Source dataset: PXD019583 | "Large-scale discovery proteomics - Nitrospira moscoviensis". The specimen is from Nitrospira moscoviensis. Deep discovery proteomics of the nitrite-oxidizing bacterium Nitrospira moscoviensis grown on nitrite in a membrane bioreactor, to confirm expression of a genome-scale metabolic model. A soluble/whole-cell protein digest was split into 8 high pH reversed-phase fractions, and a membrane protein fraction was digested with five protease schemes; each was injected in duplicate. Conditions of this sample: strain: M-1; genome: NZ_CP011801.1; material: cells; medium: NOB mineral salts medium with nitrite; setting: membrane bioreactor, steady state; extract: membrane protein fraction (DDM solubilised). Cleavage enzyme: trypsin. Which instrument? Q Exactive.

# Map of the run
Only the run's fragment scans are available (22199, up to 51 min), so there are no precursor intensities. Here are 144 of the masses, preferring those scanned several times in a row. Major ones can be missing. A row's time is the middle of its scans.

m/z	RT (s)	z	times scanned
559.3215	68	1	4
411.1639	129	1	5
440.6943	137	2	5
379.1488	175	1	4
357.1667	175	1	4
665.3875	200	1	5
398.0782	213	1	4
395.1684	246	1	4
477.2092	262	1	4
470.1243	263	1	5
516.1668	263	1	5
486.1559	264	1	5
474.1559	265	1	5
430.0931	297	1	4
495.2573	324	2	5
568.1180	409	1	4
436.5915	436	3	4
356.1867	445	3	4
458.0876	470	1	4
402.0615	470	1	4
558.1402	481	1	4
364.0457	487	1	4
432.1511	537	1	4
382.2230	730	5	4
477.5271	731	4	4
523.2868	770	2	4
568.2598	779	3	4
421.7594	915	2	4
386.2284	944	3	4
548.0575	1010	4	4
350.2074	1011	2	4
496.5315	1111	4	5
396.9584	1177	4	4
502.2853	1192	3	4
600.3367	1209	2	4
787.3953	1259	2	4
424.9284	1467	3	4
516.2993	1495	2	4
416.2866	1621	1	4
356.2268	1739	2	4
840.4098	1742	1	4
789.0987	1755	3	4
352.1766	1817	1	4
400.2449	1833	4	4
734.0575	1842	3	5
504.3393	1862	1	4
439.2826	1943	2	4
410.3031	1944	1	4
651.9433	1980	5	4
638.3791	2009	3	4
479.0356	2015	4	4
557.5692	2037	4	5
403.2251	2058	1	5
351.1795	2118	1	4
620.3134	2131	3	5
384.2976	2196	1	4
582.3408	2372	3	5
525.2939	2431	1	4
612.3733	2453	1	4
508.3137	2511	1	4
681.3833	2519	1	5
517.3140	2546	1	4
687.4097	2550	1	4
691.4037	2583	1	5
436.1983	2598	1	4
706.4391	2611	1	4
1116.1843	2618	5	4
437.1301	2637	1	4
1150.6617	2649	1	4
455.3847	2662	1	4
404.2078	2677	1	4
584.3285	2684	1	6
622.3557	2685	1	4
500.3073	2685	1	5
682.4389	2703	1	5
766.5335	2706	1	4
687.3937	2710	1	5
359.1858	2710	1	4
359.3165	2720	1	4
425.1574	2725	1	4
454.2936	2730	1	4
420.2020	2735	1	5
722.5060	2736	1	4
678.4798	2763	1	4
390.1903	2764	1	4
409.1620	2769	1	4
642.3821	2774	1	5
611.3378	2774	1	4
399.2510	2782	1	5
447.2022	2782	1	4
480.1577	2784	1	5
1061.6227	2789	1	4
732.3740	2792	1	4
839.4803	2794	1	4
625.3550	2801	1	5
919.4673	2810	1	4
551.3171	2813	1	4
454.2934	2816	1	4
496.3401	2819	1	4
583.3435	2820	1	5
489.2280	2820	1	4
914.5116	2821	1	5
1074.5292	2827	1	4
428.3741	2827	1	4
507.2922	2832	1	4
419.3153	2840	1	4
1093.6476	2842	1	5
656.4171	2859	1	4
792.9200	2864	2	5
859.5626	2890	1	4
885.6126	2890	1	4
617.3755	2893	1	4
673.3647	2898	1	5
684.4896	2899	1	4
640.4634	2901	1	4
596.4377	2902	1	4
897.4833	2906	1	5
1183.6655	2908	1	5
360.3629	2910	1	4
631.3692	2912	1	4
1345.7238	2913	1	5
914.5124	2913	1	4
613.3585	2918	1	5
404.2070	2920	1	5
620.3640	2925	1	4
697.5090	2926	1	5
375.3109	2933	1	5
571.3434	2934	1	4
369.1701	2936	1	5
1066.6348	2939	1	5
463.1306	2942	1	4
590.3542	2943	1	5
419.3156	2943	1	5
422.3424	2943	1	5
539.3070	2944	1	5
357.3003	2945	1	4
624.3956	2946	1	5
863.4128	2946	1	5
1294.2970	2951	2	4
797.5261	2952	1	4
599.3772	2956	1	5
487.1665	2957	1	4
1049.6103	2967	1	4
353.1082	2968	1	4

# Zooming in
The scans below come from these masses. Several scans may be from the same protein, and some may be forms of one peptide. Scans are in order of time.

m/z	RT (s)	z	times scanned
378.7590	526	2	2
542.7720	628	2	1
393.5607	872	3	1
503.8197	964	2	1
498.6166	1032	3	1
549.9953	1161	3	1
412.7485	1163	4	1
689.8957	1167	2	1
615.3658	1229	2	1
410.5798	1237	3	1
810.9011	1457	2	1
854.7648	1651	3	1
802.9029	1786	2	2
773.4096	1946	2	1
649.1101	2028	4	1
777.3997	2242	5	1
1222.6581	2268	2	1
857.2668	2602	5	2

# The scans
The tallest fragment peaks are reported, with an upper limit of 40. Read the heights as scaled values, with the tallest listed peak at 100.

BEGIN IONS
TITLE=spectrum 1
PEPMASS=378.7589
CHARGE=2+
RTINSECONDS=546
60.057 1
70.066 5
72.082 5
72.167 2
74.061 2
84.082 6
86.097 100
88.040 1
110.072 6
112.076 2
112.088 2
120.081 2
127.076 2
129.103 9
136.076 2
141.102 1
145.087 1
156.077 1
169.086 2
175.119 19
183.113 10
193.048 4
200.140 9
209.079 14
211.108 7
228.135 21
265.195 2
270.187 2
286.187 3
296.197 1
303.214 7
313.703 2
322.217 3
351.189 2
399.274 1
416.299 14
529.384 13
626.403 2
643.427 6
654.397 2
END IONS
Peak annotations:
303.214 y_2 +RK
416.299 y_3 +L
643.427 y_6 +VGA
322.217 y_6^2
129.103 y_1-H2O
286.187 y_2-NH3
399.274 y_3-NH3
626.403 y_6-NH3
313.703 y_6-NH3^2
228.135 internal VGA
72.082 imm V
84.082 imm K-NH3
86.097 imm L/I
112.088 imm R-NH3
First choice: IVGALRK
Match confidence: strong
From: S23 ribosomal protein (NITMOv2_2553, A0A0K2GDE1)

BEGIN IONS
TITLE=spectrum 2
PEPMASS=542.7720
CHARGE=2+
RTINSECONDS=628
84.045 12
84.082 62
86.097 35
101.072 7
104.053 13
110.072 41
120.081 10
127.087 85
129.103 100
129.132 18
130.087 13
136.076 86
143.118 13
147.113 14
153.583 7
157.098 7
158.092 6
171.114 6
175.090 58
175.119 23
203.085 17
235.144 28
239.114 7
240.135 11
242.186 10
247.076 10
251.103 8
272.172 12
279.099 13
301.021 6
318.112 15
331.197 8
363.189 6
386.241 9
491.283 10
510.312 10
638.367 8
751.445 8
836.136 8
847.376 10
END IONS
Peak annotations:
363.189 y_3 +EKS
491.283 y_4 +K
203.085 b_2 +AM
318.112 b_3 +D
175.090 a_2
386.241 internal KEK
84.045 imm E-H2O
84.082 imm K-NH3
86.097 imm L/I
104.053 imm M
136.076 imm Y
First choice: AMDYIKEKS
Match confidence: very strong
From: Acyl carrier protein (acpP, A0A0K2G7Z9)

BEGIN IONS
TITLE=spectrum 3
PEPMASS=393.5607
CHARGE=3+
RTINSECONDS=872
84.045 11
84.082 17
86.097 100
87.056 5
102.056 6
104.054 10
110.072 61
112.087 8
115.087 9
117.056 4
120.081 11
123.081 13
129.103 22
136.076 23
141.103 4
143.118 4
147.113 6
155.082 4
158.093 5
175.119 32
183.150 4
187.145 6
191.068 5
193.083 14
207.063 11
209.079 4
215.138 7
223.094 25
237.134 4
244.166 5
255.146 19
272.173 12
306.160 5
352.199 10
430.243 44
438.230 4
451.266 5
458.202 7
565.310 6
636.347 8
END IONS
Peak annotations:
175.119 y_1 +R
272.173 y_2 +P
430.243 y_4 +SA
215.138 b_2 +TL
352.199 b_3 +H
451.266 b_4 +V
565.310 b_5 +N
636.347 b_6 +A
158.093 y_1-NH3
255.146 y_2-NH3
187.145 a_2
237.134 internal HV
86.097 imm L/I
87.056 imm N
110.072 imm H
112.087 imm R-NH3
First choice: TLHVNALSAPR
Match confidence: very strong
From: Small ribosomal subunit protein bS20 (rpsT, A0A0K2GK23)

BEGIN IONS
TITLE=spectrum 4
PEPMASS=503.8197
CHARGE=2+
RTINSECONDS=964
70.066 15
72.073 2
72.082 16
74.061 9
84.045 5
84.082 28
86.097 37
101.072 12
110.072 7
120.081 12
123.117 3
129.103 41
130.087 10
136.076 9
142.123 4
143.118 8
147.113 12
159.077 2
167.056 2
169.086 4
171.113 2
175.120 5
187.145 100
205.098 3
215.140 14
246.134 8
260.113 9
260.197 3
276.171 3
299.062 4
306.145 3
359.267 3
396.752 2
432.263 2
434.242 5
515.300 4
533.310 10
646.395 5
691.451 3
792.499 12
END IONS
Peak annotations:
147.113 y_1 +K
260.197 y_2 +L
359.267 y_3 +V
691.451 y_6 +GFK
792.499 y_7 +T
396.752 y_7^2
215.140 b_2 +TI
129.103 y_1-H2O
130.087 y_1-NH3
74.061 a_1
187.145 a_2
159.077 internal TG
205.098 internal GF
276.171 internal FK
306.145 internal TGF
432.263 internal GFKV
434.242 internal TGFK
72.082 imm V
84.082 imm K-NH3
86.097 imm L/I
120.081 imm F
First choice: TITGFKVLK
Match confidence: very strong
From: Uncharacterized protein (NITMOv2_4476, A0A0K2GIT2)

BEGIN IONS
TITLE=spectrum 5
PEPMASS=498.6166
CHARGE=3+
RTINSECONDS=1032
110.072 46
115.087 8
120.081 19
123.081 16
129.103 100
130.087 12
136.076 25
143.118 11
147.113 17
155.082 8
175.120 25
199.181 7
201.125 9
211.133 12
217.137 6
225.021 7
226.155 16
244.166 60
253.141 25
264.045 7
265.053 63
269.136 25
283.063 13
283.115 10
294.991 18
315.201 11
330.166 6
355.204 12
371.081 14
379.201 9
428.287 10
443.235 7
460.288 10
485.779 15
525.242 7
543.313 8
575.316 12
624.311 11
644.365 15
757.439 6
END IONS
Peak annotations:
147.113 y_1 +K
244.166 y_2 +P
315.201 y_3 +A
428.287 y_4 +L
543.313 y_5 +D
644.365 y_6 +T
757.439 y_7 +L
525.242 b_5
624.311 b_6 +V
129.103 y_1-H2O
130.087 y_1-NH3
226.155 y_2-H2O
330.166 internal LTD
110.072 imm H
First choice: GSDHKVLLTDLAPK
Match confidence: very strong
From: DUF4340 domain-containing protein (NITMOv2_1172, A0A0K2G9H5)

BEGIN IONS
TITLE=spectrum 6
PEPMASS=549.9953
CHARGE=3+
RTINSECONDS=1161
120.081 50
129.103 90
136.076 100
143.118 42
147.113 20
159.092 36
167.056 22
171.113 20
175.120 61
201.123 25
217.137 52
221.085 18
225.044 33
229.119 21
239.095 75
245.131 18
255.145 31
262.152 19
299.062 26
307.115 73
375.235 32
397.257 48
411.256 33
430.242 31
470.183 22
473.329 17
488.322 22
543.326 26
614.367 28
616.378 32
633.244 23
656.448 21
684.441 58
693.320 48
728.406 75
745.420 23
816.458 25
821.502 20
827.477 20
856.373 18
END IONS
Compared with scan 3, this peptide measures about 469.30 Da heavier. Recurring here: that scan's y_1 and y_4. Moved by the same mass: scan 3's b_2 to 684.441 (b_6 here), b_3 to 821.502 (b_7 here).
Peak annotations:
175.120 y_1 +R
430.242 y_4 +SAP
543.326 y_5 +L
614.367 y_6 +A
728.406 y_7 +N
827.477 y_8 +V
201.123 b_2 +IS
684.441 b_6
821.502 b_7 +H
411.256 b_7^2
255.145 y_2-NH3
656.448 a_6
First choice: ISRLTLHVNALSAPR
Match confidence: very strong
From: Small ribosomal subunit protein bS20 (rpsT, A0A0K2GK23)

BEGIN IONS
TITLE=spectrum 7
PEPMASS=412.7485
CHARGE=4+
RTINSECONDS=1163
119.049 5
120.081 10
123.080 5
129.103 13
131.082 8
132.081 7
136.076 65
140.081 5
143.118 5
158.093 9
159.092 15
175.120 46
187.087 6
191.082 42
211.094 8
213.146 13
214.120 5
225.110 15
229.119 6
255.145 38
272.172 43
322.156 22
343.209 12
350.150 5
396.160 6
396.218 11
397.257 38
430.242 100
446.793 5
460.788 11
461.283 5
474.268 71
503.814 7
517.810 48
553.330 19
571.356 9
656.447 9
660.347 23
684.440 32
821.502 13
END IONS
The same neutral mass as scan 6, in a different charge state and at about the same time. Shared peaks include that scan's b_6, b_7, y_1 and y_4.
Peak annotations:
175.120 y_1 +R
272.172 y_2 +P
343.209 y_3 +A
430.242 y_4 +S
571.356 b_5
684.440 b_6 +L
821.502 b_7 +H
460.788 b_8^2 +V
517.810 b_9^2 +N
553.330 b_10^2 +A
158.093 y_1-NH3
255.145 y_2-NH3
656.447 a_6
214.120 internal VN
First choice: ISRLTLHVNALSAPR
Match confidence: very strong
From: Small ribosomal subunit protein bS20 (rpsT, A0A0K2GK23)

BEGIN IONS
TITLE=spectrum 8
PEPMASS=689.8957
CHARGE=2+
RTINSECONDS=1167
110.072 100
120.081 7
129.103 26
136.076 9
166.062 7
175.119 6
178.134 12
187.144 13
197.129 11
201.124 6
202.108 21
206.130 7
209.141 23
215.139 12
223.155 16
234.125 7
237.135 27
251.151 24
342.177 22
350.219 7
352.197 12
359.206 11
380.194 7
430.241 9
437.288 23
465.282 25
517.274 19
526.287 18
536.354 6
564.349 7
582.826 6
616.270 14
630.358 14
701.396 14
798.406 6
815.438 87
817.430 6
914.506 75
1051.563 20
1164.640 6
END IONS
Peak annotations:
359.206 y_3 +PRS
430.241 y_4 +A
517.274 y_5 +S
630.358 y_6 +L
701.396 y_7 +A
815.438 y_8 +N
914.506 y_9 +V
1051.563 y_10 +H
526.287 y_10^2
1164.640 y_11 +L
582.826 y_11^2
215.139 b_2 +LT
465.282 b_4 +LH
564.349 b_5 +V
342.177 y_3-NH3
798.406 y_8-NH3
197.129 b_2-H2O
187.144 a_2
437.288 a_4
536.354 a_5
201.124 internal LS
209.141 internal HV-CO
223.155 internal LH-CO
237.135 internal HV
251.151 internal LH
350.219 internal LHV
352.197 internal TLH
110.072 imm H
First choice: LTLHVNALSAPRS
Match confidence: very strong
From: Small ribosomal subunit protein bS20 (rpsT, A0A0K2GK23)

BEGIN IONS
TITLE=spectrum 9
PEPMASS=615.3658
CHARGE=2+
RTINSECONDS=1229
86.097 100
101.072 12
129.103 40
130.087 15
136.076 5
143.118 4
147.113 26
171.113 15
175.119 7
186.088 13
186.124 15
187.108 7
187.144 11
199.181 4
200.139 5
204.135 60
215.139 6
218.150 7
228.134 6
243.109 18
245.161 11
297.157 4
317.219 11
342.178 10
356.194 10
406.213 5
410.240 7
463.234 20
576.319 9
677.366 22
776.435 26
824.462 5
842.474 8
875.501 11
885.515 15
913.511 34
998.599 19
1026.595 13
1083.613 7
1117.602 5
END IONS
Peak annotations:
147.113 y_1 +K
204.135 y_2 +G
317.219 y_3 +I
215.139 b_2 +TL
842.474 b_8
913.511 b_9 +A
1026.595 b_10 +I
1083.613 b_11 +G
129.103 y_1-H2O
130.087 y_1-NH3
186.124 y_2-H2O
187.108 y_2-NH3
824.462 b_8-H2O
187.144 a_2
885.515 a_9
998.599 a_10
86.097 imm L/I
First choice: TLLREAASAIGK
Match confidence: strong
From: Small ribosomal subunit protein bS20 (rpsT, A0A0K2GK23)
Probably mixed in: IGGQVVTIGGMAK/2 at m/z 615.85, with b_2 171.113, y_2 218.150, b_3 228.134, b_4 356.194, y_4 406.213, y_5 463.234, y_6 576.319, y_7 677.366, y_8 776.435, y_9 875.501, y_12 1117.602

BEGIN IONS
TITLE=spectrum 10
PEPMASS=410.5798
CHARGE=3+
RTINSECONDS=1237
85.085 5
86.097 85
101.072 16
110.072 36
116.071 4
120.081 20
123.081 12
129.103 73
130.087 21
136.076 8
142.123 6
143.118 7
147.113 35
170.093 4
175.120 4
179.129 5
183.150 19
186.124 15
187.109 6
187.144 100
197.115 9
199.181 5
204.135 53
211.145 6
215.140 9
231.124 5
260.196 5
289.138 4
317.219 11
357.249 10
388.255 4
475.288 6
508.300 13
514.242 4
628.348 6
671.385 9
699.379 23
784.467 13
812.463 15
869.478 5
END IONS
The same neutral mass as scan 9, in a different charge state and at about the same time. The peaks in common include scan 9's b_2, y_1, y_2 and y_3.
Peak annotations:
147.113 y_1 +K
204.135 y_2 +G
317.219 y_3 +I
388.255 y_4 +A
475.288 y_5 +S
508.300 y_10^2
215.140 b_2 +TL
129.103 y_1-H2O
130.087 y_1-NH3
186.124 y_2-H2O
187.109 y_2-NH3
187.144 a_2
86.097 imm L/I
First choice: TLLREAASAIGK
Match confidence: very strong
From: Small ribosomal subunit protein bS20 (rpsT, A0A0K2GK23)

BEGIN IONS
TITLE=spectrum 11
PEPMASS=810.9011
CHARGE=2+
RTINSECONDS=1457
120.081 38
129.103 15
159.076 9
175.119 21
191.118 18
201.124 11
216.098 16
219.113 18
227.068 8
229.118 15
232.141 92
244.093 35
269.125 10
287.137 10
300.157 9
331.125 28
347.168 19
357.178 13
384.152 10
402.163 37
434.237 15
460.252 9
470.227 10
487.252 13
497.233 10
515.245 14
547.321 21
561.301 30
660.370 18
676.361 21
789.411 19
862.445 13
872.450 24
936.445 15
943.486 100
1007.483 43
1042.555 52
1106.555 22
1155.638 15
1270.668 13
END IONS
Peak annotations:
175.119 y_1 +R
232.141 y_2 +G
347.168 y_3 +D
460.252 y_4 +L
561.301 y_5 +T
660.370 y_6 +V
789.411 y_7 +E
936.445 y_8 +M(ox)
1007.483 y_9 +A
1106.555 y_10 +V
159.076 b_2 +AS
287.137 b_3 +Q
402.163 b_4 +D
515.245 b_5 +L
872.450 y_8-CH4SO
943.486 y_9-CH4SO
1042.555 y_10-CH4SO
1155.638 y_11-CH4SO
1270.668 y_12-CH4SO
269.125 b_3-H2O
384.152 b_4-H2O
497.233 b_5-H2O
487.252 a_5
201.124 internal VT
216.098 internal SQ
229.118 internal DL
244.093 internal QD
331.125 internal SQD
357.178 internal QDL
First choice: ASQDLVAM(ox)EVTLDGR
Match confidence: very strong
From: Uncharacterized protein (NITMOv2_4476, A0A0K2GIT2)

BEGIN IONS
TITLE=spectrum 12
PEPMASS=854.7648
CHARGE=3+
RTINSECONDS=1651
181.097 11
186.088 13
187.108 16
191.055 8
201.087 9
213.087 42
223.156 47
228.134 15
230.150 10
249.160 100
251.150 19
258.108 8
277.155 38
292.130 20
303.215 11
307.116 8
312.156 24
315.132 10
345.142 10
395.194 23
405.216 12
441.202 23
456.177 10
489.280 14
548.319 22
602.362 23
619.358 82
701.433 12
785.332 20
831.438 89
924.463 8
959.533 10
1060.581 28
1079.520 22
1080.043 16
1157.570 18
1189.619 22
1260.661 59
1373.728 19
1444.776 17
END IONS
Peak annotations:
548.319 y_4
619.358 y_5 +A
831.438 y_7 +PD
959.533 y_8 +K
1060.581 y_9 +T
1189.619 y_10 +E
1260.661 y_11 +A
1444.776 y_13 +AI
277.155 b_2 +LY
405.216 b_3 +Q
249.160 a_2
201.087 internal EA
213.087 internal PD
230.150 internal TK
258.108 internal GEA
292.130 internal YQ
312.156 internal PDV
345.142 internal SGEA
441.202 internal PDVE
First choice: LYQPDVESGEAIAETKPDAPLYR
Match confidence: very strong
From: DUF4340 domain-containing protein (NITMOv2_1172, A0A0K2G9H5)

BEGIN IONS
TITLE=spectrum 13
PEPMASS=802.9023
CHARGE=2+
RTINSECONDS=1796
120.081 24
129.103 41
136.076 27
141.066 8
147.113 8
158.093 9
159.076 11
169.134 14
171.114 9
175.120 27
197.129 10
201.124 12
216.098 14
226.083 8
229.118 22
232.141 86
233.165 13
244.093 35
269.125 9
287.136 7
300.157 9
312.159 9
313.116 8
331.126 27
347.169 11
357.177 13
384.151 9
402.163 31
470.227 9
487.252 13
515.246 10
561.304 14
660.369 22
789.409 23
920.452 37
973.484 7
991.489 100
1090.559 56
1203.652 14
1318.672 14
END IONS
Against scan 11, the neutral mass is about 16.00 Da lighter. Shared peaks include that scan's b_4, b_5, y_1, y_2, y_3, y_5, y_6 and y_7. Moved by the same mass: that scan's y_8 to 920.452, y_9 to 991.489, y_10 to 1090.559.
Peak annotations:
175.120 y_1 +R
232.141 y_2 +G
347.169 y_3 +D
561.304 y_5 +TL
660.369 y_6 +V
789.409 y_7 +E
920.452 y_8 +M
991.489 y_9 +A
1090.559 y_10 +V
1203.652 y_11 +L
1318.672 y_12 +D
159.076 b_2 +AS
287.136 b_3 +Q
402.163 b_4 +D
515.246 b_5 +L
158.093 y_1-NH3
973.484 y_9-H2O
141.066 b_2-H2O
269.125 b_3-H2O
384.151 b_4-H2O
487.252 a_5
171.114 internal VA
201.124 internal VT
216.098 internal SQ
229.118 internal DL
244.093 internal QD
313.116 internal SQD-H2O
331.126 internal SQD
357.177 internal QDL
First choice: ASQDLVAMEVTLDGR
Match confidence: very strong
From: Uncharacterized protein (NITMOv2_4476, A0A0K2GIT2)

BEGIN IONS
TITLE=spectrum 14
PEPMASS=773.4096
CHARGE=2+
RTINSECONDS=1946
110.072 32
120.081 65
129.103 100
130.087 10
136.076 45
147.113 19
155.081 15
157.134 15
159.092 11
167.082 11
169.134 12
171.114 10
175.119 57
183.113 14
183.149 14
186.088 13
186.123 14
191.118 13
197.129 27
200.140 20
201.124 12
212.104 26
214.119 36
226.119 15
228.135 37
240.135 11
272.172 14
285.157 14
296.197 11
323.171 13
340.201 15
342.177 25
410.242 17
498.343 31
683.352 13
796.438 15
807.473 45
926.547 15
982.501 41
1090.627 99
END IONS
Peak annotations:
175.119 y_1 +R
683.352 y_5
796.438 y_6 +I
982.501 y_8 +GE
197.129 a_2
340.201 internal PNK
120.081 imm F
First choice: (pyro)-QLPNKGEIVFFDR
Match confidence: strong
From: ADP/GDP-polyphosphate phosphotransferase (NITMOv2_3951, A0A0K2GHC4)
Probably mixed in: GAVNIPSVPPDLLPR/2 at m/z 772.95, with b_3 228.135, y_2 272.172, b_4 342.177, y_4 498.343, y_7 807.473, y_10 1090.627

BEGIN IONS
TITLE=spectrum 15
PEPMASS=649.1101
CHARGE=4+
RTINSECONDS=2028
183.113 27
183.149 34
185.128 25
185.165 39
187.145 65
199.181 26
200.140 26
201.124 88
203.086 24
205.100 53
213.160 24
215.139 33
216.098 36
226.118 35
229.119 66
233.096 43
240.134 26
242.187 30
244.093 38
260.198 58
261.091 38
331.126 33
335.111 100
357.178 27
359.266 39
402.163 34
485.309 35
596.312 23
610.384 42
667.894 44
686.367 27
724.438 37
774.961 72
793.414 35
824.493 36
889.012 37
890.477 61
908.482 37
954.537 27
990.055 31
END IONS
Peak annotations:
260.198 y_2 +LK
359.266 y_3 +V
610.384 y_11^2
667.894 y_12^2 +D
724.438 y_13^2 +L
774.961 y_14^2 +T
824.493 y_15^2 +V
889.012 y_16^2 +E
954.537 y_17^2 +M
990.055 y_18^2 +A
402.163 b_4
242.187 y_2-H2O
331.126 internal SQD
357.178 internal QDL
First choice: ASQDLVAMEVTLDGRTITGFKVLK isolated at M+1
Match confidence: strong
From: Uncharacterized protein (NITMOv2_4476, A0A0K2GIT2)

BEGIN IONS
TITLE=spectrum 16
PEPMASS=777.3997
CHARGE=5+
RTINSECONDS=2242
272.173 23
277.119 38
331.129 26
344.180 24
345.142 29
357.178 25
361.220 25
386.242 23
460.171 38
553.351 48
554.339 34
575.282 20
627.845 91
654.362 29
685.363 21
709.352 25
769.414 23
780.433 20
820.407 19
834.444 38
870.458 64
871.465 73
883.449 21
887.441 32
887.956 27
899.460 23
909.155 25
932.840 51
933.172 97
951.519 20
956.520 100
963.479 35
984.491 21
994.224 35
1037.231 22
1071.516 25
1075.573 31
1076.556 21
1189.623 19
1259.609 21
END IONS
Peak annotations: no ion series assigned
First choice: unknown

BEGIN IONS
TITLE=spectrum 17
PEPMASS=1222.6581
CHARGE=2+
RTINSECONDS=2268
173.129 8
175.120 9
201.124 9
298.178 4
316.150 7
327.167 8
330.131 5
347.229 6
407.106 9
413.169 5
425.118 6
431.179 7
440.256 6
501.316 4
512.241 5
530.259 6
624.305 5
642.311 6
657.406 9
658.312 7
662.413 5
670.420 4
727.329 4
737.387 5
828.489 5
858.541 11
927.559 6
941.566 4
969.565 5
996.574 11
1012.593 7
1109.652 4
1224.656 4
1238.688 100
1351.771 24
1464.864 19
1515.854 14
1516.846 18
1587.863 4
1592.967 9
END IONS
Peak annotations:
347.229 y_3 +TVK
662.413 y_6 +TTI
858.541 y_8 +PV
1515.854 y_14
201.124 b_2 +TV
316.150 b_3 +D
431.179 b_4 +D
969.565 y_9-NH3
413.169 b_4-H2O
512.241 b_5-H2O
727.329 b_8-H2O
173.129 a_2
298.178 internal PVT
330.131 internal VDD
530.259 internal PFGLD
1516.846 y_14 M+1
First choice: TVDDVGSALAPFGLDQPVTTITVK
Match confidence: strong
From: DUF4340 domain-containing protein (NITMOv2_1172, A0A0K2G9H5)

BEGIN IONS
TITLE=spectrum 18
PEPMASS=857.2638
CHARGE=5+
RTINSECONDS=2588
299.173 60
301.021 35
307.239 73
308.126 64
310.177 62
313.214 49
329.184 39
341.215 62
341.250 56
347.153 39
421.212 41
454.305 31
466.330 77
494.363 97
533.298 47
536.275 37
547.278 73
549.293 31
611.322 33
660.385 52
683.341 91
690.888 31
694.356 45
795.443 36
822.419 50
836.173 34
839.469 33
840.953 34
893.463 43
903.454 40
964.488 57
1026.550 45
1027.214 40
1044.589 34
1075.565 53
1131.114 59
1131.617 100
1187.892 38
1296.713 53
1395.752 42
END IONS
Peak annotations: no ion series assigned
First choice: no confident match

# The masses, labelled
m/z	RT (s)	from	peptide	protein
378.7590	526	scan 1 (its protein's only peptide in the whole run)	IVGALRK	S23 ribosomal protein (A0A0K2GDE1) (rests on one peptide)
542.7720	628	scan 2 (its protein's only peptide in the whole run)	AMDYIKEKS	acpP (rests on one peptide)
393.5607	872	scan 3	TLHVNALSAPR	rpsT
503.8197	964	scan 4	TITGFKVLK	Uncharacterized protein (A0A0K2GIT2)
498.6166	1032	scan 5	GSDHKVLLTDLAPK	DUF4340 domain-containing protein (A0A0K2G9H5)
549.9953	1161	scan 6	ISRLTLHVNALSAPR	rpsT
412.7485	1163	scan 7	ISRLTLHVNALSAPR	rpsT
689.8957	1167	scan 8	LTLHVNALSAPRS	rpsT
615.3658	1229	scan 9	TLLREAASAIGK	rpsT
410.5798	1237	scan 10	TLLREAASAIGK	rpsT
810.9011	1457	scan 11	ASQDLVAM(ox)EVTLDGR	Uncharacterized protein (A0A0K2GIT2)
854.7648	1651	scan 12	LYQPDVESGEAIAETKPDAPLYR	DUF4340 domain-containing protein (A0A0K2G9H5)
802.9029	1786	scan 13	ASQDLVAMEVTLDGR	Uncharacterized protein (A0A0K2GIT2)
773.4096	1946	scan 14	(pyro)-QLPNKGEIVFFDR	ADP/GDP-polyphosphate phosphotransferase (A0A0K2GHC4)
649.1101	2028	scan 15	ASQDLVAMEVTLDGRTITGFKVLK isolated at M+1	Uncharacterized protein (A0A0K2GIT2)
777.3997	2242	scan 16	unassigned	-
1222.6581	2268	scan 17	TVDDVGSALAPFGLDQPVTTITVK	DUF4340 domain-containing protein (A0A0K2G9H5)
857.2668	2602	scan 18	unassigned	-

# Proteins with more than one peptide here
- Scans 3, 6, 7, 8, 9 and 10: 4 peptides of Small ribosomal subunit protein bS20 (rpsT, A0A0K2GK23). These scans cover residues 50-61 and 77-92 of its 92 residues.
- Scans 4, 11, 13 and 15: 3 peptides of Uncharacterized protein (NITMOv2_4476, A0A0K2GIT2). These scans cover residues 146-169 of its 169 residues.
- Scans 5, 12 and 17: 3 peptides of DUF4340 domain-containing protein (NITMOv2_1172, A0A0K2G9H5). These scans cover residues 101-124, 149-162 and 275-297 of its 457 residues.